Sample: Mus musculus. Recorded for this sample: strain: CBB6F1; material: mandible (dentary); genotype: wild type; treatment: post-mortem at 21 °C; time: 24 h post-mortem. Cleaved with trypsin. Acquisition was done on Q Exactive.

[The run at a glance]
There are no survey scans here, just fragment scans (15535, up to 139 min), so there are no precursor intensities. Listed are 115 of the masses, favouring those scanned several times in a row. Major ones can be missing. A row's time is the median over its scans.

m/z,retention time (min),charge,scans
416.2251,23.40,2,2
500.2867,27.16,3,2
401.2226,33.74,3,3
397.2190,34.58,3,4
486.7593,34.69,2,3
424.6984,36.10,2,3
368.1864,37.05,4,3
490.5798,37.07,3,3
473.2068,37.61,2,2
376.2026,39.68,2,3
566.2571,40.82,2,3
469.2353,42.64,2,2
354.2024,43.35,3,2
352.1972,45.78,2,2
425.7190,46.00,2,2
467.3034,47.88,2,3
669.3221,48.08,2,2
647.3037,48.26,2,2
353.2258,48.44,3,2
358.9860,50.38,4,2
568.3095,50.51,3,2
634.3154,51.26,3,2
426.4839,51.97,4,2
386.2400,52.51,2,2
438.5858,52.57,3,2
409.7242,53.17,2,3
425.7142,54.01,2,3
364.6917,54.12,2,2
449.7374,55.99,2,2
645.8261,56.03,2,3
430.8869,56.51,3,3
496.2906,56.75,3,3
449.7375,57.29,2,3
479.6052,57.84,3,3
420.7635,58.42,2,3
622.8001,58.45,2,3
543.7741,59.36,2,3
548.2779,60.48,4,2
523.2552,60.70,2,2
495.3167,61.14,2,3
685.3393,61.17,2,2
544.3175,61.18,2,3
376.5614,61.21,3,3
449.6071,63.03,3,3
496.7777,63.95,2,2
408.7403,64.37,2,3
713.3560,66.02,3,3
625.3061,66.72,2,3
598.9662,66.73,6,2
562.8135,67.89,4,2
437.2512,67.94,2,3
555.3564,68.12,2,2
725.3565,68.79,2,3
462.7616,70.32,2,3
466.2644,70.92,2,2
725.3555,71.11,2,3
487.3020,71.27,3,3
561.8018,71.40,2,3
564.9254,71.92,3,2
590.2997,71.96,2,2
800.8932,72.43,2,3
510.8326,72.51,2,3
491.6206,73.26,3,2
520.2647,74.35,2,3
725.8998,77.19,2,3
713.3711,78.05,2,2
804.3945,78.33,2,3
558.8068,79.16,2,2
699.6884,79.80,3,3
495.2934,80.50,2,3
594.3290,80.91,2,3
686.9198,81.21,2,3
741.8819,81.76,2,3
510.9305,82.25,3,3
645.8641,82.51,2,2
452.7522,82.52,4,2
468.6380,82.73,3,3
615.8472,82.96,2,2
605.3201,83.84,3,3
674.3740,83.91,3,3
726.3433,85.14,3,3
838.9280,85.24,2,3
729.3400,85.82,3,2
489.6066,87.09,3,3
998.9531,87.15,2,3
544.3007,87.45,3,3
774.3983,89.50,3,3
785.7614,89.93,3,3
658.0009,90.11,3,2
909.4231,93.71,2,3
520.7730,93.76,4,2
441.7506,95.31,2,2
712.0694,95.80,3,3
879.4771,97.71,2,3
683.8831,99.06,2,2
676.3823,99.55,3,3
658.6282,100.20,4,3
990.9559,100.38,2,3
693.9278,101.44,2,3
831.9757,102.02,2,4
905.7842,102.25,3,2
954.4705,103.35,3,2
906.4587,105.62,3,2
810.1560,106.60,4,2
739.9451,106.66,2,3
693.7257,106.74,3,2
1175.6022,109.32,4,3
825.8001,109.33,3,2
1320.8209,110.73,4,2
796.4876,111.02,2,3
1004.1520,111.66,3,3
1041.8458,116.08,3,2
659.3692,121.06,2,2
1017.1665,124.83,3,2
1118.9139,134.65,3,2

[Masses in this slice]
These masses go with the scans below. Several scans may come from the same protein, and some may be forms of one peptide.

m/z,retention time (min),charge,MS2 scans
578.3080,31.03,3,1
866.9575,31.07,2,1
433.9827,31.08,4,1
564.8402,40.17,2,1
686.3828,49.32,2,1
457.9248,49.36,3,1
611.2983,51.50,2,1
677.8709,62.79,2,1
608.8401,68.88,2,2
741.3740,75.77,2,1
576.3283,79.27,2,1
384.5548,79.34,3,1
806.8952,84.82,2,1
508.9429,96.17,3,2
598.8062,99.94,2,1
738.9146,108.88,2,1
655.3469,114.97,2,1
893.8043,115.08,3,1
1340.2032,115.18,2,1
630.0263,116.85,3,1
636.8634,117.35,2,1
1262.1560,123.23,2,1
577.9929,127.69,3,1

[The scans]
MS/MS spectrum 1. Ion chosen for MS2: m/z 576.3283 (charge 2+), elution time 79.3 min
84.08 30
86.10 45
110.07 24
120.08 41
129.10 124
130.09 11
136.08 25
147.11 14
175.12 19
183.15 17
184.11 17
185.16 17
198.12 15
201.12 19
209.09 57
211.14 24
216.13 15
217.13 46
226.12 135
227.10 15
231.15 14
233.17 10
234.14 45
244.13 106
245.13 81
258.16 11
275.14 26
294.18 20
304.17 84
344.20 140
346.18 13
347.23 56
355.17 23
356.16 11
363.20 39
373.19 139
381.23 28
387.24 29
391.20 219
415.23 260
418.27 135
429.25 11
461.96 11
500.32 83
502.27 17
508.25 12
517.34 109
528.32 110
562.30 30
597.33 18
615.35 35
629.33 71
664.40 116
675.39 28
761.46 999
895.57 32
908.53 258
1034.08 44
Assignment: DKFPFVALSK, probability 99%
From: Alkaline phosphatase, tissue-nonspecific isozyme (Alpl, P09242)
Labelled peaks:
84.08 30 "imm K-NH3"
86.10 45 "imm L/I"
110.07 24 "unassigned"
120.08 41 "imm F"
129.10 124 "y1-H2O"
130.09 11 "y1-NH3"
136.08 25 "unassigned"
147.11 14 "y1"
175.12 19 "unassigned"
183.15 17 "unassigned"
184.11 17 "unassigned"
185.16 17 "unassigned"
198.12 15 "unassigned"
201.12 19 "internal-LS"
209.09 57 "unassigned"
211.14 24 "unassigned"
216.13 15 "a2"
217.13 46 "internal-FP-CO"
226.12 135 "b2-H2O"
227.10 15 "b2-NH3"
231.15 14 "unassigned"
233.17 10 "unassigned"
234.14 45 "y2"
244.13 106 "b2"
245.13 81 "internal-FP"
258.16 11 "unassigned"
275.14 26 "unassigned"
294.18 20 "unassigned"
304.17 84 "unassigned"
344.20 140 "internal-PFV"
346.18 13 "unassigned"
347.23 56 "y3"
355.17 23 "unassigned"
356.16 11 "unassigned"
363.20 39 "a3"
373.19 139 "b3-H2O"
381.23 28 "y7²⁺"
387.24 29 "unassigned"
391.20 219 "b3"
415.23 260 "internal-PFVA"
418.27 135 "y4"
429.25 11 "unassigned"
461.96 11 "unassigned"
500.32 83 "unassigned"
502.27 17 "unassigned"
508.25 12 "unassigned"
517.34 109 "y5"
528.32 110 "internal-PFVAL"
562.30 30 "unassigned"
597.33 18 "unassigned"
615.35 35 "internal-PFVALS"
629.33 71 "unassigned"
664.40 116 "unassigned"
675.39 28 "unassigned"
761.46 999 "y7"
895.57 32 "unassigned"
908.53 258 "y8"
1034.08 44 "unassigned"

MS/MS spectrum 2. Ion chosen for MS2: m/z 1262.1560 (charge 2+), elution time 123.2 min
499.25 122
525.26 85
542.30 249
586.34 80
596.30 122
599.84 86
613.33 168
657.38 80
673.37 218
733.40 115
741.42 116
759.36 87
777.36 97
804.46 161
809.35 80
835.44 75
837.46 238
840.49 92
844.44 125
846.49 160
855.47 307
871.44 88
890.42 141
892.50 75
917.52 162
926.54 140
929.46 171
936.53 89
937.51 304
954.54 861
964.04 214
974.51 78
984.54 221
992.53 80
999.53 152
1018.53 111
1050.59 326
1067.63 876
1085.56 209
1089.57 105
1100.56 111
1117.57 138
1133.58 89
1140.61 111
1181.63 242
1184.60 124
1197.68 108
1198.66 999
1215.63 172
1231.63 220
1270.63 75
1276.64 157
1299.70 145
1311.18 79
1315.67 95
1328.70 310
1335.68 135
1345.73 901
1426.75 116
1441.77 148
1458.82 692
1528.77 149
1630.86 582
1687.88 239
Assignment: LNTNVAKNVIMFLGDGMGVSTVTAA, probability 90%
From: Alkaline phosphatase, tissue-nonspecific isozyme (Alpl, P09242)
Labelled peaks:
499.25 122 "unassigned"
525.26 85 "b5-NH3"
542.30 249 "b5"
586.34 80 "unassigned"
596.30 122 "b6-NH3"
599.84 86 "unassigned"
613.33 168 "b6"
657.38 80 "unassigned"
673.37 218 "b12²⁺"
733.40 115 "unassigned"
741.42 116 "b7"
759.36 87 "unassigned"
777.36 97 "unassigned"
804.46 161 "unassigned"
809.35 80 "unassigned"
835.44 75 "b16-H2O²⁺"
837.46 238 "b8-H2O"
840.49 92 "unassigned"
844.44 125 "b16²⁺"
846.49 160 "unassigned"
855.47 307 "b8"
871.44 88 "unassigned"
890.42 141 "unassigned"
892.50 75 "unassigned"
917.52 162 "unassigned"
926.54 140 "a9"
929.46 171 "b18-H2O²⁺"
936.53 89 "b9-H2O"
937.51 304 "b9-NH3"
954.54 861 "b9"
964.04 214 "unassigned"
974.51 78 "unassigned"
984.54 221 "unassigned"
992.53 80 "unassigned"
999.53 152 "unassigned"
1018.53 111 "unassigned"
1050.59 326 "b10-NH3"
1067.63 876 "b10"
1085.56 209 "unassigned"
1089.57 105 "unassigned"
1100.56 111 "unassigned"
1117.57 138 "unassigned"
1133.58 89 "unassigned"
1140.61 111 "unassigned"
1181.63 242 "b11-NH3"
1184.60 124 "unassigned"
1197.68 108 "unassigned"
1198.66 999 "b11"
1215.63 172 "unassigned"
1231.63 220 "unassigned"
1270.63 75 "unassigned"
1276.64 157 "unassigned"
1299.70 145 "unassigned"
1311.18 79 "unassigned"
1315.67 95 "unassigned"
1328.70 310 "b12-NH3"
1335.68 135 "unassigned"
1345.73 901 "b12"
1426.75 116 "unassigned"
1441.77 148 "b13-NH3"
1458.82 692 "b13"
1528.77 149 "unassigned"
1630.86 582 "b15"
1687.88 239 "b16"

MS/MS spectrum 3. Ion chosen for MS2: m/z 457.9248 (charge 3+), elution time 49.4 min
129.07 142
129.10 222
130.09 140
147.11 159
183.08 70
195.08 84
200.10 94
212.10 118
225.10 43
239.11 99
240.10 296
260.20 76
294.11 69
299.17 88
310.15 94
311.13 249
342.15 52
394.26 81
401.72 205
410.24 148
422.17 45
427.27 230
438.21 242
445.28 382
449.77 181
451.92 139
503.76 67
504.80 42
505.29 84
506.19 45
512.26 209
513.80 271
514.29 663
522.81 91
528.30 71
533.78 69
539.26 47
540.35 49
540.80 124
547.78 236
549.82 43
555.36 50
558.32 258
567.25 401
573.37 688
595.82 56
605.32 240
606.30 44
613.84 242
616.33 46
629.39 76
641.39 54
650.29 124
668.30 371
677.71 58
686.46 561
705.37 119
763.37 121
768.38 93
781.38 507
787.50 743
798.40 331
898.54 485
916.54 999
Assignment: QQAQETLKNALK, probability 99%
From: Alkaline phosphatase, tissue-nonspecific isozyme (Alpl, P09242)
Labelled peaks:
129.07 142 "unassigned"
129.10 222 "y1-H2O"
130.09 140 "y1-NH3"
147.11 159 "y1"
183.08 70 "unassigned"
195.08 84 "unassigned"
200.10 94 "internal-QA"
212.10 118 "unassigned"
225.10 43 "unassigned"
239.11 99 "b2-H2O"
240.10 296 "b2-NH3"
260.20 76 "y2"
294.11 69 "unassigned"
299.17 88 "internal-NAL"
310.15 94 "b3-H2O"
311.13 249 "b3-NH3"
342.15 52 "unassigned"
394.26 81 "y7²⁺"
401.72 205 "unassigned"
410.24 148 "unassigned"
422.17 45 "unassigned"
427.27 230 "y4-H2O"
438.21 242 "b4-H2O"
445.28 382 "y4"
449.77 181 "y8-H2O²⁺"
451.92 139 "prec-H2O³⁺"
503.76 67 "unassigned"
504.80 42 "unassigned"
505.29 84 "unassigned"
506.19 45 "unassigned"
512.26 209 "b9-H2O²⁺"
513.80 271 "y9-H2O²⁺"
514.29 663 "y9-NH3²⁺"
522.81 91 "y9²⁺"
528.30 71 "unassigned"
533.78 69 "unassigned"
539.26 47 "unassigned"
540.35 49 "unassigned"
540.80 124 "unassigned"
547.78 236 "b10-H2O²⁺"
549.82 43 "y10-NH3²⁺"
555.36 50 "unassigned"
558.32 258 "y10²⁺"
567.25 401 "b5-H2O"
573.37 688 "y5"
595.82 56 "unassigned"
605.32 240 "unassigned"
606.30 44 "unassigned"
613.84 242 "y11-NH3²⁺"
616.33 46 "unassigned"
629.39 76 "unassigned"
641.39 54 "unassigned"
650.29 124 "unassigned"
668.30 371 "b6-H2O"
677.71 58 "unassigned"
686.46 561 "y6"
705.37 119 "unassigned"
763.37 121 "unassigned"
768.38 93 "unassigned"
781.38 507 "b7-H2O"
787.50 743 "y7"
798.40 331 "unassigned"
898.54 485 "y8-H2O"
916.54 999 "y8"

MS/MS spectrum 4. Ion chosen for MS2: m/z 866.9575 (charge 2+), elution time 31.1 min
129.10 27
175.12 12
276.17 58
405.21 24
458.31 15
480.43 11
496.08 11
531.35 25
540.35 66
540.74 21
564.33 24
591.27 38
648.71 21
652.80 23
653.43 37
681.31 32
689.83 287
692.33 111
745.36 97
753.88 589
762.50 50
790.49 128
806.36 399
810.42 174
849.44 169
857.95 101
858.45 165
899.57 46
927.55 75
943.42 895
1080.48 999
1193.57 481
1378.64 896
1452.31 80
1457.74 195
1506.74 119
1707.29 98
Assignment: ILKGQLHHNTGEETR, probability 99%
From: Alkaline phosphatase, tissue-nonspecific isozyme (Alpl, P09242)
Labelled peaks:
129.10 27 "unassigned"
175.12 12 "y1"
276.17 58 "y2"
405.21 24 "y3"
458.31 15 "unassigned"
480.43 11 "unassigned"
496.08 11 "unassigned"
531.35 25 "unassigned"
540.35 66 "b5"
540.74 21 "y9²⁺"
564.33 24 "unassigned"
591.27 38 "y5"
648.71 21 "unassigned"
652.80 23 "y11-NH3²⁺"
653.43 37 "b6"
681.31 32 "y12-NH3²⁺"
689.83 287 "y12²⁺"
692.33 111 "y6"
745.36 97 "y13-NH3²⁺"
753.88 589 "y13²⁺"
762.50 50 "a7"
790.49 128 "b7"
806.36 399 "y7"
810.42 174 "y14²⁺"
849.44 169 "unassigned"
857.95 101 "prec-H2O²⁺"
858.45 165 "prec-NH3²⁺"
899.57 46 "unassigned"
927.55 75 "b8"
943.42 895 "y8"
1080.48 999 "y9"
1193.57 481 "y10"
1378.64 896 "y12"
1452.31 80 "unassigned"
1457.74 195 "b13"
1506.74 119 "y13"
1707.29 98 "unassigned"

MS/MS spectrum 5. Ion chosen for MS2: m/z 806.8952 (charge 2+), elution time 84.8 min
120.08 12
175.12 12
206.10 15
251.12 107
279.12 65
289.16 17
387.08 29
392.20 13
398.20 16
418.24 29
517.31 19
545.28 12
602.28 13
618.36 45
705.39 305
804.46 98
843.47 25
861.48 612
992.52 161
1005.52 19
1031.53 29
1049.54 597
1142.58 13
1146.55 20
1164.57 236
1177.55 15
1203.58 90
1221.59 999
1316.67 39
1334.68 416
Assignment: MFLGDGMGVSTVTAAR, probability 99%
From: Alkaline phosphatase, tissue-nonspecific isozyme (Alpl, P09242)
Labelled peaks:
120.08 12 "imm F"
175.12 12 "y1"
206.10 15 "unassigned"
251.12 107 "a2"
279.12 65 "b2"
289.16 17 "unassigned"
387.08 29 "unassigned"
392.20 13 "b3"
398.20 16 "unassigned"
418.24 29 "y4"
517.31 19 "y5"
545.28 12 "unassigned"
602.28 13 "unassigned"
618.36 45 "y6"
705.39 305 "y7"
804.46 98 "y8"
843.47 25 "y9-H2O"
861.48 612 "y9"
992.52 161 "y10"
1005.52 19 "unassigned"
1031.53 29 "y11-H2O"
1049.54 597 "y11"
1142.58 13 "unassigned"
1146.55 20 "y12-H2O"
1164.57 236 "y12"
1177.55 15 "unassigned"
1203.58 90 "y13-H2O"
1221.59 999 "y13"
1316.67 39 "y14-H2O"
1334.68 416 "y14"

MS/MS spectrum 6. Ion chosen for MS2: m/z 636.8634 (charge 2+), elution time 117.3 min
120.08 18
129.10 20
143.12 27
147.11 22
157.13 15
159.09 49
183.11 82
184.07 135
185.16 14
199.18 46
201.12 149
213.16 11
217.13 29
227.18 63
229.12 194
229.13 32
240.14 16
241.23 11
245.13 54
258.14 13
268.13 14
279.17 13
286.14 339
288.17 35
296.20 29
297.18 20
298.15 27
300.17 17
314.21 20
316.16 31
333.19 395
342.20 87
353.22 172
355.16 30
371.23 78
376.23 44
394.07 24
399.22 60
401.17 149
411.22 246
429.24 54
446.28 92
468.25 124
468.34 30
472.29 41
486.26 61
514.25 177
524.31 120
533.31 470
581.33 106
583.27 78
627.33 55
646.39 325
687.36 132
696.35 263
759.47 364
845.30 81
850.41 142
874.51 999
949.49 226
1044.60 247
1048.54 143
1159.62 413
Assignment: LDGLDLISIWK, probability 99%
From: Alkaline phosphatase, tissue-nonspecific isozyme (Alpl, P09242)
Labelled peaks:
120.08 18 "unassigned"
129.10 20 "y1-H2O"
143.12 27 "unassigned"
147.11 22 "y1"
157.13 15 "unassigned"
159.09 49 "imm W"
183.11 82 "unassigned"
184.07 135 "unassigned"
185.16 14 "unassigned"
199.18 46 "internal-LI-CO"
201.12 149 "a2"
213.16 11 "unassigned"
217.13 29 "unassigned"
227.18 63 "internal-LI"
229.12 194 "b2"
229.13 32 "unassigned"
240.14 16 "unassigned"
241.23 11 "unassigned"
245.13 54 "unassigned"
258.14 13 "a3"
268.13 14 "b3-H2O"
279.17 13 "unassigned"
286.14 339 "b3"
288.17 35 "unassigned"
296.20 29 "internal-LIS-H2O"
297.18 20 "unassigned"
298.15 27 "unassigned"
300.17 17 "internal-IW"
314.21 20 "internal-LIS"
316.16 31 "y2-NH3"
333.19 395 "y2"
342.20 87 "internal-LDL"
353.22 172 "unassigned"
355.16 30 "unassigned"
371.23 78 "a4"
376.23 44 "unassigned"
394.07 24 "unassigned"
399.22 60 "b4"
401.17 149 "internal-DGLD"
411.22 246 "unassigned"
429.24 54 "y7-NH3²⁺"
446.28 92 "y3"
468.25 124 "unassigned"
468.34 30 "unassigned"
472.29 41 "unassigned"
486.26 61 "a5"
514.25 177 "b5"
524.31 120 "unassigned"
533.31 470 "y4"
581.33 106 "unassigned"
583.27 78 "unassigned"
627.33 55 "b6"
646.39 325 "y5"
687.36 132 "unassigned"
696.35 263 "unassigned"
759.47 364 "y6"
845.30 81 "unassigned"
850.41 142 "unassigned"
874.51 999 "y7"
949.49 226 "unassigned"
1044.60 247 "y9"
1048.54 143 "unassigned"
1159.62 413 "unassigned"

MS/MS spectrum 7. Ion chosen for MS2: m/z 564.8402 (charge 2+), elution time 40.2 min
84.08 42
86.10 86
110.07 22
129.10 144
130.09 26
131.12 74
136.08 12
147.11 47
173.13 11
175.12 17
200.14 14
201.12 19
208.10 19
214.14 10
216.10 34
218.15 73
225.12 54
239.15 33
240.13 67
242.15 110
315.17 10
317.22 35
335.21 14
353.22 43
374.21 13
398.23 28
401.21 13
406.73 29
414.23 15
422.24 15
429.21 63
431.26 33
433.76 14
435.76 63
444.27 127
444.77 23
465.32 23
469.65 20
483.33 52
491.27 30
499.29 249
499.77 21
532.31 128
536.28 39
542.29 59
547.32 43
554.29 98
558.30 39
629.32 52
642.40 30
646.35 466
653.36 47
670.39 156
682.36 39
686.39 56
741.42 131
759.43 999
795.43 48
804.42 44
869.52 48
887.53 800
Assignment: LQKLNTNVAK, probability 99%
From: Alkaline phosphatase, tissue-nonspecific isozyme (Alpl, P09242)
Labelled peaks:
84.08 42 "imm K-NH3"
86.10 86 "imm L/I"
110.07 22 "unassigned"
129.10 144 "y1-H2O"
130.09 26 "y1-NH3"
131.12 74 "unassigned"
136.08 12 "unassigned"
147.11 47 "y1"
173.13 11 "unassigned"
175.12 17 "unassigned"
200.14 14 "y2-H2O"
201.12 19 "y2-NH3"
208.10 19 "unassigned"
214.14 10 "unassigned"
216.10 34 "internal-NT"
218.15 73 "y2"
225.12 54 "b2-NH3"
239.15 33 "unassigned"
240.13 67 "unassigned"
242.15 110 "b2"
315.17 10 "y6-NH3²⁺"
317.22 35 "y3"
335.21 14 "unassigned"
353.22 43 "b3-NH3"
374.21 13 "unassigned"
398.23 28 "unassigned"
401.21 13 "unassigned"
406.73 29 "b7²⁺"
414.23 15 "y4-NH3"
422.24 15 "unassigned"
429.21 63 "internal-NTNV"
431.26 33 "y4"
433.76 14 "unassigned"
435.76 63 "y8-NH3²⁺"
444.27 127 "y8²⁺"
444.77 23 "unassigned"
465.32 23 "b4-H2O"
469.65 20 "unassigned"
483.33 52 "b4"
491.27 30 "unassigned"
499.29 249 "y9-H2O²⁺"
499.77 21 "unassigned"
532.31 128 "y5"
536.28 39 "unassigned"
542.29 59 "unassigned"
547.32 43 "unassigned"
554.29 98 "unassigned"
558.30 39 "unassigned"
629.32 52 "y6-NH3"
642.40 30 "unassigned"
646.35 466 "y6"
653.36 47 "unassigned"
670.39 156 "unassigned"
682.36 39 "unassigned"
686.39 56 "unassigned"
741.42 131 "unassigned"
759.43 999 "y7"
795.43 48 "b7-NH3"
804.42 44 "unassigned"
869.52 48 "y8-H2O"
887.53 800 "y8"

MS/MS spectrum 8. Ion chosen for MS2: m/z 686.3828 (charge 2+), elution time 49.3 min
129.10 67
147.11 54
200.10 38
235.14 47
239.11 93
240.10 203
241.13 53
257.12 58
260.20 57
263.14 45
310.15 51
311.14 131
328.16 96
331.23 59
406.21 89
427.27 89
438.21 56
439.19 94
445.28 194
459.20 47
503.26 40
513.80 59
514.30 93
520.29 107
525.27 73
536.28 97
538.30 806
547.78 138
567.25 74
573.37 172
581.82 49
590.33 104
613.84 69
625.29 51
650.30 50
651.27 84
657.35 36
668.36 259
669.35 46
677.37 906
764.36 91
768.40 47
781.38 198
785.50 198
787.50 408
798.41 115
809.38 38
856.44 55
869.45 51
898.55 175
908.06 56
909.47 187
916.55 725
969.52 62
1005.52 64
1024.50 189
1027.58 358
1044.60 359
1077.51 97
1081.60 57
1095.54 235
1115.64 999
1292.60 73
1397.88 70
Same neutral mass as scan 3, in a different charge state and at about the same time. The peaks in common include that scan's y1, y2, y4, y5, y7 and y8.
Assignment: QQAQETLKNALK, probability 99%
From: Alkaline phosphatase, tissue-nonspecific isozyme (Alpl, P09242)
Labelled peaks:
129.10 67 "y1-H2O"
147.11 54 "y1"
200.10 38 "internal-QA"
235.14 47 "unassigned"
239.11 93 "b2-H2O"
240.10 203 "b2-NH3"
241.13 53 "unassigned"
257.12 58 "b2"
260.20 57 "y2"
263.14 45 "unassigned"
310.15 51 "b3-H2O"
311.14 131 "b3-NH3"
328.16 96 "b3"
331.23 59 "y3"
406.21 89 "unassigned"
427.27 89 "y4-H2O"
438.21 56 "b4-H2O"
439.19 94 "b4-NH3"
445.28 194 "y4"
459.20 47 "unassigned"
503.26 40 "unassigned"
513.80 59 "y9-H2O²⁺"
514.30 93 "y9-NH3²⁺"
520.29 107 "unassigned"
525.27 73 "unassigned"
536.28 97 "unassigned"
538.30 806 "unassigned"
547.78 138 "b10-H2O²⁺"
567.25 74 "b5-H2O"
573.37 172 "y5"
581.82 49 "unassigned"
590.33 104 "unassigned"
613.84 69 "y11-NH3²⁺"
625.29 51 "unassigned"
650.30 50 "unassigned"
651.27 84 "unassigned"
657.35 36 "unassigned"
668.36 259 "unassigned"
669.35 46 "unassigned"
677.37 906 "prec-H2O²⁺"
764.36 91 "unassigned"
768.40 47 "unassigned"
781.38 198 "b7-H2O"
785.50 198 "unassigned"
787.50 408 "y7"
798.41 115 "unassigned"
809.38 38 "unassigned"
856.44 55 "unassigned"
869.45 51 "unassigned"
898.55 175 "unassigned"
908.06 56 "unassigned"
909.47 187 "b8-H2O"
916.55 725 "y8"
969.52 62 "unassigned"
1005.52 64 "unassigned"
1024.50 189 "b9-NH3"
1027.58 358 "y9-NH3"
1044.60 359 "y9"
1077.51 97 "unassigned"
1081.60 57 "unassigned"
1095.54 235 "b10-NH3"
1115.64 999 "y10"
1292.60 73 "unassigned"
1397.88 70 "unassigned"

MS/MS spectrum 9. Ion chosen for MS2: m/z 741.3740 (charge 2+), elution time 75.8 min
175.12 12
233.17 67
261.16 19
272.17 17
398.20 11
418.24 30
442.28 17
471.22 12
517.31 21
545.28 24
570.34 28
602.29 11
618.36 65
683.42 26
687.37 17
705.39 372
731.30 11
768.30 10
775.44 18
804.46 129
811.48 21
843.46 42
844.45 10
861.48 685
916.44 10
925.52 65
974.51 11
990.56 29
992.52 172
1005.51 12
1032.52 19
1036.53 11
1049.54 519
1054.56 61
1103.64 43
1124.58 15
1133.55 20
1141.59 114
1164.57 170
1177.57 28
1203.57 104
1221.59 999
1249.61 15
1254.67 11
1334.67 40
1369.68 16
Relative to scan 5, the neutral mass is about 131.04 Da lighter. Shared peaks include that scan's y7, y8, y9, y10, y11, y12, y13 and y14. Shifted by that mass: that scan's b3 to 261.16 (b2 here).
Assignment: FLGDGMGVSTVTAAR, probability 99%
From: Alkaline phosphatase, tissue-nonspecific isozyme (Alpl, P09242)
Labelled peaks:
175.12 12 "y1"
233.17 67 "a2"
261.16 19 "b2"
272.17 17 "unassigned"
398.20 11 "unassigned"
418.24 30 "y4"
442.28 17 "unassigned"
471.22 12 "unassigned"
517.31 21 "y5"
545.28 24 "unassigned"
570.34 28 "unassigned"
602.29 11 "y13-H2O²⁺"
618.36 65 "y6"
683.42 26 "unassigned"
687.37 17 "y7-H2O"
705.39 372 "y7"
731.30 11 "unassigned"
768.30 10 "unassigned"
775.44 18 "unassigned"
804.46 129 "y8"
811.48 21 "unassigned"
843.46 42 "y9-H2O"
844.45 10 "y9-NH3"
861.48 685 "y9"
916.44 10 "unassigned"
925.52 65 "unassigned"
974.51 11 "y10-H2O"
990.56 29 "unassigned"
992.52 172 "y10"
1005.51 12 "unassigned"
1032.52 19 "y11-NH3"
1036.53 11 "unassigned"
1049.54 519 "y11"
1054.56 61 "unassigned"
1103.64 43 "unassigned"
1124.58 15 "unassigned"
1133.55 20 "unassigned"
1141.59 114 "unassigned"
1164.57 170 "y12"
1177.57 28 "unassigned"
1203.57 104 "y13-H2O"
1221.59 999 "y13"
1249.61 15 "unassigned"
1254.67 11 "unassigned"
1334.67 40 "y14"
1369.68 16 "unassigned"

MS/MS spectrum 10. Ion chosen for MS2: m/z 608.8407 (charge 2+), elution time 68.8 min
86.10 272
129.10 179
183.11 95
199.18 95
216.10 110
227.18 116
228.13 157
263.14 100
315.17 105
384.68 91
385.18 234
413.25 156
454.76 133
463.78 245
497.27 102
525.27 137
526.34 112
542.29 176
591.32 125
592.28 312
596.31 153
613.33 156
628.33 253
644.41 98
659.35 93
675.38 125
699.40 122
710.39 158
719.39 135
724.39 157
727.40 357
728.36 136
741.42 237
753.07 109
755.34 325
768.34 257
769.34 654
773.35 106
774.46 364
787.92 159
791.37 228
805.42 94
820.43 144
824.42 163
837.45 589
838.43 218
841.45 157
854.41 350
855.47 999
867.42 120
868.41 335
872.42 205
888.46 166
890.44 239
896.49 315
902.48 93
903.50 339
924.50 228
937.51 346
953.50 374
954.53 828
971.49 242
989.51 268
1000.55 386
Relative to scan 2, this peptide measures about 1306.63 Da lighter. Shared peaks include scan 2's b5, b6, b7, b8 and b9.
Assignment: LNTNVAKNVIM, probability 99%
From: Alkaline phosphatase, tissue-nonspecific isozyme (Alpl, P09242)
Labelled peaks:
86.10 272 "imm L/I"
129.10 179 "unassigned"
183.11 95 "unassigned"
199.18 95 "unassigned"
216.10 110 "unassigned"
227.18 116 "unassigned"
228.13 157 "b2"
263.14 100 "y2"
315.17 105 "internal-TNV"
384.68 91 "unassigned"
385.18 234 "unassigned"
413.25 156 "internal-NVAK"
454.76 133 "unassigned"
463.78 245 "unassigned"
497.27 102 "unassigned"
525.27 137 "b5-NH3"
526.34 112 "unassigned"
542.29 176 "b5"
591.32 125 "unassigned"
592.28 312 "unassigned"
596.31 153 "b6-NH3"
613.33 156 "b6"
628.33 253 "unassigned"
644.41 98 "unassigned"
659.35 93 "unassigned"
675.38 125 "y6"
699.40 122 "unassigned"
710.39 158 "unassigned"
719.39 135 "unassigned"
724.39 157 "b7-NH3"
727.40 357 "unassigned"
728.36 136 "unassigned"
741.42 237 "b7"
753.07 109 "unassigned"
755.34 325 "unassigned"
768.34 257 "unassigned"
769.34 654 "unassigned"
773.35 106 "unassigned"
774.46 364 "y7"
787.92 159 "unassigned"
791.37 228 "unassigned"
805.42 94 "unassigned"
820.43 144 "unassigned"
824.42 163 "unassigned"
837.45 589 "b8-H2O"
838.43 218 "b8-NH3"
841.45 157 "unassigned"
854.41 350 "unassigned"
855.47 999 "b8"
867.42 120 "unassigned"
868.41 335 "unassigned"
872.42 205 "unassigned"
888.46 166 "unassigned"
890.44 239 "unassigned"
896.49 315 "unassigned"
902.48 93 "unassigned"
903.50 339 "unassigned"
924.50 228 "unassigned"
937.51 346 "b9-NH3"
953.50 374 "unassigned"
954.53 828 "b9"
971.49 242 "unassigned"
989.51 268 "unassigned"
1000.55 386 "unassigned"

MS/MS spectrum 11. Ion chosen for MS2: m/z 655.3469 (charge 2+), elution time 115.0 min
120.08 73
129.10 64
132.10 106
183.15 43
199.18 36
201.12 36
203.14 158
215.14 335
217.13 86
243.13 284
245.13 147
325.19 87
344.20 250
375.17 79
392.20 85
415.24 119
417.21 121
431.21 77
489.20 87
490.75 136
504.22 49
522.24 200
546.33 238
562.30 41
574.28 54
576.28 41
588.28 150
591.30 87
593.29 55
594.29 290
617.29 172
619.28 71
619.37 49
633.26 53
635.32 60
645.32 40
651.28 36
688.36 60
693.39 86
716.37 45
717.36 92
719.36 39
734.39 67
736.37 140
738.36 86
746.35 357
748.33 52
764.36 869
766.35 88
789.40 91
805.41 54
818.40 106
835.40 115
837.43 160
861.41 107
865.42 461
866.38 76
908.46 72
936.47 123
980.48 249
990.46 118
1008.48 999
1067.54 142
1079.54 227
Assignment: LEMDKFPFVAL, probability 99%
From: Alkaline phosphatase, tissue-nonspecific isozyme (Alpl, P09242)
Labelled peaks:
120.08 73 "imm F"
129.10 64 "unassigned"
132.10 106 "y1"
183.15 43 "unassigned"
199.18 36 "unassigned"
201.12 36 "unassigned"
203.14 158 "y2"
215.14 335 "a2"
217.13 86 "internal-FP-CO"
243.13 284 "b2"
245.13 147 "internal-FP"
325.19 87 "unassigned"
344.20 250 "internal-PFV"
375.17 79 "internal-MDK"
392.20 85 "internal-FPF"
415.24 119 "internal-PFVA"
417.21 121 "unassigned"
431.21 77 "b7²⁺"
489.20 87 "b4"
490.75 136 "unassigned"
504.22 49 "unassigned"
522.24 200 "internal-MDKF"
546.33 238 "y5"
562.30 41 "unassigned"
574.28 54 "unassigned"
576.28 41 "unassigned"
588.28 150 "unassigned"
591.30 87 "unassigned"
593.29 55 "unassigned"
594.29 290 "unassigned"
617.29 172 "b5"
619.28 71 "unassigned"
619.37 49 "unassigned"
633.26 53 "unassigned"
635.32 60 "unassigned"
645.32 40 "unassigned"
651.28 36 "unassigned"
688.36 60 "unassigned"
693.39 86 "y6"
716.37 45 "unassigned"
717.36 92 "unassigned"
719.36 39 "unassigned"
734.39 67 "unassigned"
736.37 140 "a6"
738.36 86 "unassigned"
746.35 357 "b6-H2O"
748.33 52 "unassigned"
764.36 869 "b6"
766.35 88 "unassigned"
789.40 91 "unassigned"
805.41 54 "unassigned"
818.40 106 "unassigned"
835.40 115 "unassigned"
837.43 160 "unassigned"
861.41 107 "b7"
865.42 461 "unassigned"
866.38 76 "unassigned"
908.46 72 "unassigned"
936.47 123 "unassigned"
980.48 249 "unassigned"
990.46 118 "unassigned"
1008.48 999 "b8"
1067.54 142 "unassigned"
1079.54 227 "unassigned"

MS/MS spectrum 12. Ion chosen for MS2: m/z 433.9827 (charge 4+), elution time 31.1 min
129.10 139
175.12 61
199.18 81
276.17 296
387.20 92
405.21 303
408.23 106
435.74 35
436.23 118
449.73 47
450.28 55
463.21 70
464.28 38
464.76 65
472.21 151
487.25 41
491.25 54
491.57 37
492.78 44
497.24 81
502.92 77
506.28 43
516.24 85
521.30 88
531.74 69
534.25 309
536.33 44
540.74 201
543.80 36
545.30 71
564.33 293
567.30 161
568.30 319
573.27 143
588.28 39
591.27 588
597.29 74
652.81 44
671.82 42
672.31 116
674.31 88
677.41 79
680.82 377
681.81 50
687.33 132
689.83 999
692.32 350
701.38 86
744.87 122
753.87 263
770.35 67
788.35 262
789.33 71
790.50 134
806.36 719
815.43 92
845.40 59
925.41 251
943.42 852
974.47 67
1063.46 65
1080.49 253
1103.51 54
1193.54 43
The same neutral mass as scan 4, at another charge and at about the same time. Shared peaks include that scan's y5, y6, y7, y8, y9, y9²⁺, y12²⁺ and y13²⁺.
Assignment: ILKGQLHHNTGEETR, probability 99%
From: Alkaline phosphatase, tissue-nonspecific isozyme (Alpl, P09242)
Labelled peaks:
129.10 139 "unassigned"
175.12 61 "y1"
199.18 81 "a2"
276.17 296 "y2"
387.20 92 "y3-H2O"
405.21 303 "y3"
408.23 106 "unassigned"
435.74 35 "unassigned"
436.23 118 "internal-GQLH"
449.73 47 "unassigned"
450.28 55 "unassigned"
463.21 70 "y8-H2O²⁺"
464.28 38 "b8²⁺"
464.76 65 "unassigned"
472.21 151 "y8²⁺"
487.25 41 "unassigned"
491.25 54 "unassigned"
491.57 37 "unassigned"
492.78 44 "unassigned"
497.24 81 "unassigned"
502.92 77 "y13³⁺"
506.28 43 "unassigned"
516.24 85 "y4-H2O"
521.30 88 "b9²⁺"
531.74 69 "y9-H2O²⁺"
534.25 309 "y4"
536.33 44 "unassigned"
540.74 201 "y9²⁺"
543.80 36 "unassigned"
545.30 71 "unassigned"
564.33 293 "unassigned"
567.30 161 "unassigned"
568.30 319 "unassigned"
573.27 143 "unassigned"
588.28 39 "y10-H2O²⁺"
591.27 588 "y5"
597.29 74 "y10²⁺"
652.81 44 "unassigned"
671.82 42 "unassigned"
672.31 116 "unassigned"
674.31 88 "y6-H2O"
677.41 79 "unassigned"
680.82 377 "y12-H2O²⁺"
681.81 50 "unassigned"
687.33 132 "unassigned"
689.83 999 "y12²⁺"
692.32 350 "y6"
701.38 86 "unassigned"
744.87 122 "y13-H2O²⁺"
753.87 263 "y13²⁺"
770.35 67 "unassigned"
788.35 262 "y7-H2O"
789.33 71 "y7-NH3"
790.50 134 "b7"
806.36 719 "y7"
815.43 92 "unassigned"
845.40 59 "unassigned"
925.41 251 "y8-H2O"
943.42 852 "y8"
974.47 67 "unassigned"
1063.46 65 "y9-NH3"
1080.49 253 "y9"
1103.51 54 "unassigned"
1193.54 43 "unassigned"

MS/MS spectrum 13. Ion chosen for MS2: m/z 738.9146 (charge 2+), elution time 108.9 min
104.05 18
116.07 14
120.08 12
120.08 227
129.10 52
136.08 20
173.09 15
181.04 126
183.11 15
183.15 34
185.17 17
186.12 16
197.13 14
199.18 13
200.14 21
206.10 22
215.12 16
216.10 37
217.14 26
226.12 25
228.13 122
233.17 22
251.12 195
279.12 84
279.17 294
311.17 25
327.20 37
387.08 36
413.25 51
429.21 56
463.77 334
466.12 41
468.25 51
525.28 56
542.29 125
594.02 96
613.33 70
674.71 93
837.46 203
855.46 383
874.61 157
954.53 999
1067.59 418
Against scan 10, the neutral mass is about 260.15 Da heavier. Recurring here: scan 10's b2, b5, b6, b8 and b9.
Assignment: LNTNVAKNVIMFL, probability 95%
From: Alkaline phosphatase, tissue-nonspecific isozyme (Alpl, P09242)
Labelled peaks:
104.05 18 "imm M"
116.07 14 "unassigned"
120.08 12 "unassigned"
120.08 227 "imm F"
129.10 52 "unassigned"
136.08 20 "unassigned"
173.09 15 "unassigned"
181.04 126 "unassigned"
183.11 15 "unassigned"
183.15 34 "unassigned"
185.17 17 "unassigned"
186.12 16 "unassigned"
197.13 14 "unassigned"
199.18 13 "unassigned"
200.14 21 "a2"
206.10 22 "unassigned"
215.12 16 "unassigned"
216.10 37 "internal-NT"
217.14 26 "unassigned"
226.12 25 "unassigned"
228.13 122 "b2"
233.17 22 "unassigned"
251.12 195 "internal-MF-CO"
279.12 84 "internal-MF"
279.17 294 "y2"
311.17 25 "b3-H2O"
327.20 37 "internal-NVI"
387.08 36 "unassigned"
413.25 51 "internal-NVAK"
429.21 56 "internal-NTNV"
463.77 334 "unassigned"
466.12 41 "unassigned"
468.25 51 "unassigned"
525.28 56 "b5-NH3"
542.29 125 "b5"
594.02 96 "unassigned"
613.33 70 "b6"
674.71 93 "unassigned"
837.46 203 "b8-H2O"
855.46 383 "b8"
874.61 157 "unassigned"
954.53 999 "b9"
1067.59 418 "unassigned"

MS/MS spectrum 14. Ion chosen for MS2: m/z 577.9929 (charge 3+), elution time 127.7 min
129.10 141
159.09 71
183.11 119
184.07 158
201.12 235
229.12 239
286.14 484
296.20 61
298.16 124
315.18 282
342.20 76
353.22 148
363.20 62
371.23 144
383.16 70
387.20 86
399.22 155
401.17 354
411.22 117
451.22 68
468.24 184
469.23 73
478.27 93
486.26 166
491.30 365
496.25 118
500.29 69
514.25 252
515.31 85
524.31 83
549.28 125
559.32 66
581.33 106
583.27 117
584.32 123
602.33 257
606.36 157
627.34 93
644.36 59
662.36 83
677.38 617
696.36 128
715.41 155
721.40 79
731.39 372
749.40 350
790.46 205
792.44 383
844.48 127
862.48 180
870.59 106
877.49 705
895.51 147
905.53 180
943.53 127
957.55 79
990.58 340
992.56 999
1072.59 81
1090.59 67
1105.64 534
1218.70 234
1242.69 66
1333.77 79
Relative to scan 6, this peptide measures about 459.24 Da heavier. Shared peaks include that scan's b2, b3, b4 and b5. Shifted by that mass: that scan's y1 to 606.36 (y5 here), y2 to 792.44 (y6 here), y3 to 905.53 (y7 here), y4 to 992.56 (y8 here), y5 to 1105.64 (y9 here).
Assignment: LDGLDLISIWKSFKP, probability 99%
From: Alkaline phosphatase, tissue-nonspecific isozyme (Alpl, P09242)
Labelled peaks:
129.10 141 "unassigned"
159.09 71 "imm W"
183.11 119 "unassigned"
184.07 158 "unassigned"
201.12 235 "a2"
229.12 239 "b2"
286.14 484 "b3"
296.20 61 "unassigned"
298.16 124 "unassigned"
315.18 282 "unassigned"
342.20 76 "internal-LDL"
353.22 148 "unassigned"
363.20 62 "internal-KSF"
371.23 144 "a4"
383.16 70 "unassigned"
387.20 86 "internal-SIW"
399.22 155 "b4"
401.17 354 "internal-DGLD"
411.22 117 "unassigned"
451.22 68 "unassigned"
468.24 184 "unassigned"
469.23 73 "unassigned"
478.27 93 "y4"
486.26 166 "a5"
491.30 365 "internal-KSFK"
496.25 118 "b5-H2O"
500.29 69 "internal-ISIW"
514.25 252 "b5"
515.31 85 "unassigned"
524.31 83 "unassigned"
549.28 125 "internal-WKSF"
559.32 66 "unassigned"
581.33 106 "unassigned"
583.27 117 "unassigned"
584.32 123 "unassigned"
602.33 257 "unassigned"
606.36 157 "y5"
627.34 93 "b6"
644.36 59 "unassigned"
662.36 83 "b12-H2O²⁺"
677.38 617 "unassigned"
696.36 128 "unassigned"
715.41 155 "y12-NH3²⁺"
721.40 79 "unassigned"
731.39 372 "unassigned"
749.40 350 "unassigned"
790.46 205 "unassigned"
792.44 383 "y6"
844.48 127 "unassigned"
862.48 180 "unassigned"
870.59 106 "unassigned"
877.49 705 "unassigned"
895.51 147 "unassigned"
905.53 180 "y7"
943.53 127 "unassigned"
957.55 79 "unassigned"
990.58 340 "unassigned"
992.56 999 "y8"
1072.59 81 "unassigned"
1090.59 67 "unassigned"
1105.64 534 "y9"
1218.70 234 "unassigned"
1242.69 66 "unassigned"
1333.77 79 "y11"

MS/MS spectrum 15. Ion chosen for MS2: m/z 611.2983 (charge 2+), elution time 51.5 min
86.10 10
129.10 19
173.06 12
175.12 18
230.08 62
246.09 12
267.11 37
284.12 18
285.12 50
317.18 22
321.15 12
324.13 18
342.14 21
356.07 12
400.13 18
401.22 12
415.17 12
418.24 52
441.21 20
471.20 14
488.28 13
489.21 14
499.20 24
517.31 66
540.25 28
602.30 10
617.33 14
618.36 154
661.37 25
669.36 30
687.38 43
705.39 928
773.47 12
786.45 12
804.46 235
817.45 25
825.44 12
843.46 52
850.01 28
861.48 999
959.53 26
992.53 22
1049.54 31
Compared with scan 9, the neutral mass is about 260.15 Da lighter. Shared peaks include that scan's y1, y4, y5, y6, y7, y8, y9 and y11.
Assignment: GDGMGVSTVTAAR, probability 99%
From: Alkaline phosphatase, tissue-nonspecific isozyme (Alpl, P09242)
Labelled peaks:
86.10 10 "unassigned"
129.10 19 "unassigned"
173.06 12 "b2"
175.12 18 "y1"
230.08 62 "b3"
246.09 12 "internal-GMG"
267.11 37 "unassigned"
284.12 18 "unassigned"
285.12 50 "unassigned"
317.18 22 "unassigned"
321.15 12 "unassigned"
324.13 18 "unassigned"
342.14 21 "unassigned"
356.07 12 "unassigned"
400.13 18 "b5-H2O"
401.22 12 "y4-NH3"
415.17 12 "unassigned"
418.24 52 "y4"
441.21 20 "unassigned"
471.20 14 "unassigned"
488.28 13 "unassigned"
489.21 14 "unassigned"
499.20 24 "b6-H2O"
517.31 66 "y5"
540.25 28 "unassigned"
602.30 10 "prec-H2O²⁺"
617.33 14 "unassigned"
618.36 154 "y6"
661.37 25 "unassigned"
669.36 30 "unassigned"
687.38 43 "y7-H2O"
705.39 928 "y7"
773.47 12 "unassigned"
786.45 12 "y8-H2O"
804.46 235 "y8"
817.45 25 "unassigned"
825.44 12 "unassigned"
843.46 52 "y9-H2O"
850.01 28 "unassigned"
861.48 999 "y9"
959.53 26 "unassigned"
992.53 22 "unassigned"
1049.54 31 "y11"

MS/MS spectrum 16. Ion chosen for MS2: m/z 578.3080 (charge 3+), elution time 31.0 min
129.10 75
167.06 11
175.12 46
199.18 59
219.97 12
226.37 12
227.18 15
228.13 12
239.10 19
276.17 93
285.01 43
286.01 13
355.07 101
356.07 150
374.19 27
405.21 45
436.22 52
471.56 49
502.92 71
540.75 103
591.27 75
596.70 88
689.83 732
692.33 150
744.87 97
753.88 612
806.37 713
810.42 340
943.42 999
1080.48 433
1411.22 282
Same neutral mass as scan 12, in a different charge state and at about the same time. The peaks in common include scan 12's y6, y7, y8, y9, y9²⁺, y12²⁺, y13²⁺ and y13³⁺.
Assignment: ILKGQLHHNTGEETR, probability 99%
From: Alkaline phosphatase, tissue-nonspecific isozyme (Alpl, P09242)
Labelled peaks:
129.10 75 "unassigned"
167.06 11 "unassigned"
175.12 46 "y1"
199.18 59 "a2"
219.97 12 "unassigned"
226.37 12 "unassigned"
227.18 15 "b2"
228.13 12 "unassigned"
239.10 19 "unassigned"
276.17 93 "y2"
285.01 43 "unassigned"
286.01 13 "unassigned"
355.07 101 "unassigned"
356.07 150 "unassigned"
374.19 27 "unassigned"
405.21 45 "y3"
436.22 52 "unassigned"
471.56 49 "unassigned"
502.92 71 "y13³⁺"
540.75 103 "y9²⁺"
591.27 75 "y5"
596.70 88 "unassigned"
689.83 732 "y12²⁺"
692.33 150 "y6"
744.87 97 "y13-H2O²⁺"
753.88 612 "y13²⁺"
806.37 713 "y7"
810.42 340 "y14²⁺"
943.42 999 "y8"
1080.48 433 "y9"
1411.22 282 "unassigned"

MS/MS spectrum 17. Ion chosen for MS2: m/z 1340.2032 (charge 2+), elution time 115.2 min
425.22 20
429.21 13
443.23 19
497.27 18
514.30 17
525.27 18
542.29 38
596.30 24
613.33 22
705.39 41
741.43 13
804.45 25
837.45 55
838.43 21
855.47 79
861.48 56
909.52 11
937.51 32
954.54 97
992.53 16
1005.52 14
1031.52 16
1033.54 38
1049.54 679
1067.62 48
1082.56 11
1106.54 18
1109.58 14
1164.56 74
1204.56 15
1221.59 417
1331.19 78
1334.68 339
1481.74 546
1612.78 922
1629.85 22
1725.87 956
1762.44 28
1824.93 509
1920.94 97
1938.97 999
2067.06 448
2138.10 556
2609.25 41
Against scan 2, this peptide measures about 156.09 Da heavier. Recurring here: that scan's b5, b6, b7, b8, b9 and b10.
Assignment: LNTNVAKNVIMFLGDGMGVSTVTAAR, probability 99%
From: Alkaline phosphatase, tissue-nonspecific isozyme (Alpl, P09242)
Labelled peaks:
425.22 20 "b4-H2O"
429.21 13 "internal-NTNV"
443.23 19 "b4"
497.27 18 "unassigned"
514.30 17 "a5"
525.27 18 "b5-NH3"
542.29 38 "b5"
596.30 24 "b6-NH3"
613.33 22 "b6"
705.39 41 "y7"
741.43 13 "b7"
804.45 25 "y8"
837.45 55 "b8-H2O"
838.43 21 "b8-NH3"
855.47 79 "b8"
861.48 56 "y9"
909.52 11 "unassigned"
937.51 32 "b9-NH3"
954.54 97 "b9"
992.53 16 "y10"
1005.52 14 "unassigned"
1031.52 16 "b20²⁺"
1033.54 38 "unassigned"
1049.54 679 "y11"
1067.62 48 "b10"
1082.56 11 "unassigned"
1106.54 18 "unassigned"
1109.58 14 "unassigned"
1164.56 74 "y12"
1204.56 15 "y13-NH3"
1221.59 417 "y13"
1331.19 78 "prec-H2O²⁺"
1334.68 339 "y14"
1481.74 546 "y15"
1612.78 922 "y16"
1629.85 22 "unassigned"
1725.87 956 "y17"
1762.44 28 "unassigned"
1824.93 509 "y18"
1920.94 97 "y19-H2O"
1938.97 999 "y19"
2067.06 448 "y20"
2138.10 556 "y21"
2609.25 41 "unassigned"

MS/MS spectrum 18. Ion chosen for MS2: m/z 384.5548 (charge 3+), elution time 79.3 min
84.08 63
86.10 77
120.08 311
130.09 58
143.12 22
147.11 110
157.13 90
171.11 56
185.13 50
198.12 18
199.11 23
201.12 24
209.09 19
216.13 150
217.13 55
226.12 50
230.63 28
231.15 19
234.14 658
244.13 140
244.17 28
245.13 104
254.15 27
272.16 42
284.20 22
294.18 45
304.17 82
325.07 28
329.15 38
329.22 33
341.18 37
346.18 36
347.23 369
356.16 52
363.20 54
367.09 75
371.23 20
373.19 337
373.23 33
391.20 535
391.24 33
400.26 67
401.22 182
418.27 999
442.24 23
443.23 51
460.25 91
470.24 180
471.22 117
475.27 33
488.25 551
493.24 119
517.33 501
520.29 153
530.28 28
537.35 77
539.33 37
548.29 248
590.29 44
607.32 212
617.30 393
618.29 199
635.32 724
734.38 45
Same neutral mass as scan 1, at another charge and at about the same time. Recurring here: that scan's b2, b3, y1, y2, y3, y4 and y5.
Assignment: DKFPFVALSK, probability 99%
From: Alkaline phosphatase, tissue-nonspecific isozyme (Alpl, P09242)
Labelled peaks:
84.08 63 "imm K-NH3"
86.10 77 "imm L/I"
120.08 311 "imm F"
130.09 58 "y1-NH3"
143.12 22 "internal-VA-CO"
147.11 110 "y1"
157.13 90 "internal-AL-CO"
171.11 56 "internal-VA"
185.13 50 "internal-AL"
198.12 18 "unassigned"
199.11 23 "unassigned"
201.12 24 "y4-NH3²⁺"
209.09 19 "unassigned"
216.13 150 "a2"
217.13 55 "internal-FP-CO"
226.12 50 "b2-H2O"
230.63 28 "unassigned"
231.15 19 "unassigned"
234.14 658 "y2"
244.13 140 "b2"
244.17 28 "unassigned"
245.13 104 "internal-FP"
254.15 27 "internal-ALS-H2O"
272.16 42 "internal-ALS"
284.20 22 "internal-VAL"
294.18 45 "unassigned"
304.17 82 "unassigned"
325.07 28 "unassigned"
329.15 38 "unassigned"
329.22 33 "y3-H2O"
341.18 37 "unassigned"
346.18 36 "unassigned"
347.23 369 "y3"
356.16 52 "unassigned"
363.20 54 "a3"
367.09 75 "unassigned"
371.23 20 "internal-VALS"
373.19 337 "b3-H2O"
373.23 33 "internal-KFP"
391.20 535 "b3"
391.24 33 "unassigned"
400.26 67 "y4-H2O"
401.22 182 "unassigned"
418.27 999 "y4"
442.24 23 "unassigned"
443.23 51 "unassigned"
460.25 91 "a4"
470.24 180 "b4-H2O"
471.22 117 "b4-NH3"
475.27 33 "unassigned"
488.25 551 "b4"
493.24 119 "unassigned"
517.33 501 "y5"
520.29 153 "internal-KFPF"
530.28 28 "unassigned"
537.35 77 "unassigned"
539.33 37 "unassigned"
548.29 248 "unassigned"
590.29 44 "unassigned"
607.32 212 "a5"
617.30 393 "b5-H2O"
618.29 199 "b5-NH3"
635.32 724 "b5"
734.38 45 "b6"

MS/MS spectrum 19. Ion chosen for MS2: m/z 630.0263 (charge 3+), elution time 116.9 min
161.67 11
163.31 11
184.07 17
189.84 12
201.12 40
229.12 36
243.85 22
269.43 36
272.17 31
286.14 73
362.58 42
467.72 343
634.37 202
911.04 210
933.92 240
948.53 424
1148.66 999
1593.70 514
Compared with scan 14, the neutral mass is about 156.10 Da heavier. Shared peaks include that scan's b2 and b3. Moved by the same mass: that scan's y4 to 634.37 (y5 here), y6 to 948.53 (y7 here), y8 to 1148.66 (y9 here).
Assignment: LDGLDLISIWKSFKPR, probability 90%
From: Alkaline phosphatase, tissue-nonspecific isozyme (Alpl, P09242)
Labelled peaks:
161.67 11 "unassigned"
163.31 11 "unassigned"
184.07 17 "unassigned"
189.84 12 "unassigned"
201.12 40 "a2"
229.12 36 "b2"
243.85 22 "unassigned"
269.43 36 "unassigned"
272.17 31 "y2"
286.14 73 "b3"
362.58 42 "unassigned"
467.72 343 "unassigned"
634.37 202 "y5"
911.04 210 "unassigned"
933.92 240 "unassigned"
948.53 424 "y7"
1148.66 999 "y9"
1593.70 514 "unassigned"

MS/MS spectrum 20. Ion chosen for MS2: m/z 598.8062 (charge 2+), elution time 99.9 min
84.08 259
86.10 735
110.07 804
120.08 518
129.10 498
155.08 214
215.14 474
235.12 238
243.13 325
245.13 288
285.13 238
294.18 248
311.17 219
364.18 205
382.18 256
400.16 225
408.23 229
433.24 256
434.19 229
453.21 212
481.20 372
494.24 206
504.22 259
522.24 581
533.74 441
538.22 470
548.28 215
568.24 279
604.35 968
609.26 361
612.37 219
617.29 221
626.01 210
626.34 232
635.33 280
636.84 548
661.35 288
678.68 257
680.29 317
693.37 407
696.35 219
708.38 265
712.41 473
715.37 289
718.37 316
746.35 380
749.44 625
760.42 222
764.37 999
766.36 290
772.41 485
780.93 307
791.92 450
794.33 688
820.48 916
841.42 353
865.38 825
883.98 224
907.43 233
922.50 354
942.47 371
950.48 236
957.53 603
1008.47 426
Relative to scan 11, this peptide measures about 113.08 Da lighter. Recurring here: scan 11's b2, b5, b6 and b8. Moved by the same mass: that scan's y5 to 433.24 (y4 here).
Assignment: LEMDKFPFVA, probability 50%
From: Alkaline phosphatase, tissue-nonspecific isozyme (Alpl, P09242), if the peptide is right
Labelled peaks:
84.08 259 "imm K-NH3"
86.10 735 "imm L/I"
110.07 804 "unassigned"
120.08 518 "imm F"
129.10 498 "unassigned"
155.08 214 "unassigned"
215.14 474 "a2"
235.12 238 "unassigned"
243.13 325 "b2"
245.13 288 "unassigned"
285.13 238 "unassigned"
294.18 248 "unassigned"
311.17 219 "unassigned"
364.18 205 "unassigned"
382.18 256 "unassigned"
400.16 225 "unassigned"
408.23 229 "unassigned"
433.24 256 "y4"
434.19 229 "unassigned"
453.21 212 "unassigned"
481.20 372 "unassigned"
494.24 206 "unassigned"
504.22 259 "unassigned"
522.24 581 "unassigned"
533.74 441 "y9-NH3²⁺"
538.22 470 "unassigned"
548.28 215 "unassigned"
568.24 279 "unassigned"
604.35 968 "unassigned"
609.26 361 "unassigned"
612.37 219 "unassigned"
617.29 221 "b5"
626.01 210 "unassigned"
626.34 232 "unassigned"
635.33 280 "unassigned"
636.84 548 "unassigned"
661.35 288 "unassigned"
678.68 257 "unassigned"
680.29 317 "unassigned"
693.37 407 "unassigned"
696.35 219 "unassigned"
708.38 265 "unassigned"
712.41 473 "unassigned"
715.37 289 "unassigned"
718.37 316 "unassigned"
746.35 380 "b6-H2O"
749.44 625 "unassigned"
760.42 222 "unassigned"
764.37 999 "b6"
766.36 290 "unassigned"
772.41 485 "unassigned"
780.93 307 "unassigned"
791.92 450 "unassigned"
794.33 688 "unassigned"
820.48 916 "unassigned"
841.42 353 "unassigned"
865.38 825 "unassigned"
883.98 224 "unassigned"
907.43 233 "unassigned"
922.50 354 "unassigned"
942.47 371 "unassigned"
950.48 236 "unassigned"
957.53 603 "unassigned"
1008.47 426 "b8"

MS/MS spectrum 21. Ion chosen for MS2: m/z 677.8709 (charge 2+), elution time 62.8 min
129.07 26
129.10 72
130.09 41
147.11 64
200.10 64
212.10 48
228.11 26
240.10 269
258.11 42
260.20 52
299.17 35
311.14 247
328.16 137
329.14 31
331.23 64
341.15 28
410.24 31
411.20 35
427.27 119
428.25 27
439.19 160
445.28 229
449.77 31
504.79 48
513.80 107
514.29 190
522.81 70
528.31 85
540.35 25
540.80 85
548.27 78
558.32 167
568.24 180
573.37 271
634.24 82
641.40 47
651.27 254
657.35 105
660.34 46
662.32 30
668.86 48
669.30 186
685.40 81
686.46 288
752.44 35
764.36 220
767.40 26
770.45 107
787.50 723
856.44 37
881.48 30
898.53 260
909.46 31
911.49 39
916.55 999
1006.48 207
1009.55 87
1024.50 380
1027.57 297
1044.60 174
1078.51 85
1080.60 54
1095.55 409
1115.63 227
Relative to scan 8, the neutral mass is about 17.02 Da lighter. The peaks in common include scan 8's y1, y2, y3, y4, y5, y7 and y8. Moved by the same mass: that scan's b2 to 240.10, b3 to 311.14.
Assignment: [Gln->pyro-Glu]-QQAQETLKNALK, probability 99%
From: Alkaline phosphatase, tissue-nonspecific isozyme (Alpl, P09242)
Labelled peaks:
129.07 26 "unassigned"
129.10 72 "y1-H2O"
130.09 41 "y1-NH3"
147.11 64 "y1"
200.10 64 "internal-QA"
212.10 48 "a2"
228.11 26 "unassigned"
240.10 269 "b2"
258.11 42 "internal-QE"
260.20 52 "y2"
299.17 35 "internal-NAL"
311.14 247 "b3"
328.16 137 "internal-QAQ"
329.14 31 "internal-AQE"
331.23 64 "y3"
341.15 28 "unassigned"
410.24 31 "unassigned"
411.20 35 "a4"
427.27 119 "y4-H2O"
428.25 27 "y4-NH3"
439.19 160 "b4"
445.28 229 "y4"
449.77 31 "y8-H2O²⁺"
504.79 48 "unassigned"
513.80 107 "y9-H2O²⁺"
514.29 190 "y9-NH3²⁺"
522.81 70 "y9²⁺"
528.31 85 "unassigned"
540.35 25 "unassigned"
540.80 85 "unassigned"
548.27 78 "b10²⁺"
558.32 167 "y10²⁺"
568.24 180 "b5"
573.37 271 "y5"
634.24 82 "unassigned"
641.40 47 "unassigned"
651.27 254 "b6-H2O"
657.35 105 "unassigned"
660.34 46 "unassigned"
662.32 30 "unassigned"
668.86 48 "prec-H2O²⁺"
669.30 186 "unassigned"
685.40 81 "unassigned"
686.46 288 "y6"
752.44 35 "unassigned"
764.36 220 "b7-H2O"
767.40 26 "unassigned"
770.45 107 "unassigned"
787.50 723 "y7"
856.44 37 "unassigned"
881.48 30 "unassigned"
898.53 260 "y8-H2O"
909.46 31 "unassigned"
911.49 39 "unassigned"
916.55 999 "y8"
1006.48 207 "unassigned"
1009.55 87 "unassigned"
1024.50 380 "b9"
1027.57 297 "y9-NH3"
1044.60 174 "unassigned"
1078.51 85 "b10-NH3"
1080.60 54 "unassigned"
1095.55 409 "b10"
1115.63 227 "unassigned"

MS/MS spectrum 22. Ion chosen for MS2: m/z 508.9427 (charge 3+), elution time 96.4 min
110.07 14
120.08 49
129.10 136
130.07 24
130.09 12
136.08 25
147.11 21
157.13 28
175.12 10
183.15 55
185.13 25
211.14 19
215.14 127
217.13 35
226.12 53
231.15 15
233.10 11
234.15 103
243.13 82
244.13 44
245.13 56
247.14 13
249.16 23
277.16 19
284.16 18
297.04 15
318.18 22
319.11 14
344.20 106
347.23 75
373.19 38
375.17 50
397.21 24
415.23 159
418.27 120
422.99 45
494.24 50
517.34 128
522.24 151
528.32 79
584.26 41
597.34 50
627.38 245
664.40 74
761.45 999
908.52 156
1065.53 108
Relative to scan 11, the neutral mass is about 215.13 Da heavier. Shared peaks include scan 11's b2. Shifted by that mass: scan 11's y1 to 347.23 (y3 here), y2 to 418.27 (y4 here), y5 to 761.45 (y7 here), y6 to 908.52 (y8 here).
Assignment: LEMDKFPFVALSK, probability 99%
From: Alkaline phosphatase, tissue-nonspecific isozyme (Alpl, P09242)
Labelled peaks:
110.07 14 "unassigned"
120.08 49 "imm F"
129.10 136 "y1-H2O"
130.07 24 "unassigned"
130.09 12 "y1-NH3"
136.08 25 "unassigned"
147.11 21 "y1"
157.13 28 "unassigned"
175.12 10 "unassigned"
183.15 55 "unassigned"
185.13 25 "unassigned"
211.14 19 "unassigned"
215.14 127 "a2"
217.13 35 "internal-FP-CO"
226.12 53 "unassigned"
231.15 15 "unassigned"
233.10 11 "unassigned"
234.15 103 "y2"
243.13 82 "b2"
244.13 44 "internal-DK"
245.13 56 "internal-FP"
247.14 13 "internal-FV"
249.16 23 "unassigned"
277.16 19 "unassigned"
284.16 18 "unassigned"
297.04 15 "unassigned"
318.18 22 "internal-FVA"
319.11 14 "unassigned"
344.20 106 "internal-PFV"
347.23 75 "y3"
373.19 38 "unassigned"
375.17 50 "internal-MDK"
397.21 24 "unassigned"
415.23 159 "internal-PFVA"
418.27 120 "y4"
422.99 45 "unassigned"
494.24 50 "unassigned"
517.34 128 "y5"
522.24 151 "internal-MDKF"
528.32 79 "internal-PFVAL"
584.26 41 "unassigned"
597.34 50 "unassigned"
627.38 245 "unassigned"
664.40 74 "y6"
761.45 999 "y7"
908.52 156 "y8"
1065.53 108 "unassigned"

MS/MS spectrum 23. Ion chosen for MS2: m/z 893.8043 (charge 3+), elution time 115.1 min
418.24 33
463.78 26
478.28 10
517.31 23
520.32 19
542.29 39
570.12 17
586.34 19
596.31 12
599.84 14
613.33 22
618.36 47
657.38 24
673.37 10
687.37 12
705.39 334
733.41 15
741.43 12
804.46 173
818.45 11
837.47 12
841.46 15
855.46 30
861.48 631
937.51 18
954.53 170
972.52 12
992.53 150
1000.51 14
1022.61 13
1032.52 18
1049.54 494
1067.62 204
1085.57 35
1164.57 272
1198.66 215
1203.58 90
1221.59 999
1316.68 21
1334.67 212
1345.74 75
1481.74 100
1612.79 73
Same neutral mass as scan 17, at another charge and at about the same time. The peaks in common include scan 17's y9, y10, y11, y12, y13, y14, y15 and y16.
Assignment: LNTNVAKNVIMFLGDGMGVSTVTAAR, probability 99%
From: Alkaline phosphatase, tissue-nonspecific isozyme (Alpl, P09242)
Labelled peaks:
418.24 33 "y4"
463.78 26 "unassigned"
478.28 10 "unassigned"
517.31 23 "y5"
520.32 19 "unassigned"
542.29 39 "b5"
570.12 17 "unassigned"
586.34 19 "unassigned"
596.31 12 "b6-NH3"
599.84 14 "b11²⁺"
613.33 22 "b6"
618.36 47 "y6"
657.38 24 "unassigned"
673.37 10 "b12²⁺"
687.37 12 "y7-H2O"
705.39 334 "y7"
733.41 15 "unassigned"
741.43 12 "b7"
804.46 173 "y8"
818.45 11 "unassigned"
837.47 12 "b8-H2O"
841.46 15 "unassigned"
855.46 30 "b8"
861.48 631 "y9"
937.51 18 "b9-NH3"
954.53 170 "b9"
972.52 12 "unassigned"
992.53 150 "y10"
1000.51 14 "unassigned"
1022.61 13 "unassigned"
1032.52 18 "y11-NH3"
1049.54 494 "y11"
1067.62 204 "b10"
1085.57 35 "unassigned"
1164.57 272 "y12"
1198.66 215 "b11"
1203.58 90 "y13-H2O"
1221.59 999 "y13"
1316.68 21 "y14-H2O"
1334.67 212 "y14"
1345.74 75 "b12"
1481.74 100 "y15"
1612.79 73 "y16"

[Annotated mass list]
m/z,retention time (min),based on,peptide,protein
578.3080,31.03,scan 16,ILKGQLHHNTGEETR,Alpl
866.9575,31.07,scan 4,ILKGQLHHNTGEETR,Alpl
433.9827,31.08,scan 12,ILKGQLHHNTGEETR,Alpl
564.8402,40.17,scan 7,LQKLNTNVAK,Alpl
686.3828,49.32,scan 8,QQAQETLKNALK,Alpl
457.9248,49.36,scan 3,QQAQETLKNALK,Alpl
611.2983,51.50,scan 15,GDGMGVSTVTAAR,Alpl
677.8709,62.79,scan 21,[Gln->pyro-Glu]-QQAQETLKNALK,Alpl
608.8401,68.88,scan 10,LNTNVAKNVIM,Alpl
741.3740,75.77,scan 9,FLGDGMGVSTVTAAR,Alpl
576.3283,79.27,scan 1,DKFPFVALSK,Alpl
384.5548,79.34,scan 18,DKFPFVALSK,Alpl
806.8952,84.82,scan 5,MFLGDGMGVSTVTAAR,Alpl
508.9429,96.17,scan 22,LEMDKFPFVALSK,Alpl
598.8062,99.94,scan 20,LEMDKFPFVA (uncertain),"Alpl, if the peptide is right"
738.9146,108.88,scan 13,LNTNVAKNVIMFL,Alpl
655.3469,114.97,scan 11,LEMDKFPFVAL,Alpl
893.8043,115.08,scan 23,LNTNVAKNVIMFLGDGMGVSTVTAAR,Alpl
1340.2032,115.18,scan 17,LNTNVAKNVIMFLGDGMGVSTVTAAR,Alpl
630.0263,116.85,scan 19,LDGLDLISIWKSFKPR,Alpl
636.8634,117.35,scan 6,LDGLDLISIWK,Alpl
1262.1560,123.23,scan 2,LNTNVAKNVIMFLGDGMGVSTVTAA,Alpl
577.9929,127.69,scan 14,LDGLDLISIWKSFKP,Alpl

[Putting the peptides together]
- Scans 1, 2, 3, 4, 5, 6, 7, 8, 9, 10, 11, 12, 13, 14, 15, 16, 17, 18, 19, 21, 22 and 23: 16 peptides of Alkaline phosphatase, tissue-nonspecific isozyme (Alpl, P09242). These scans cover residues 31-99 and 247-262 of its 524 residues. Scan 20 may belong here too.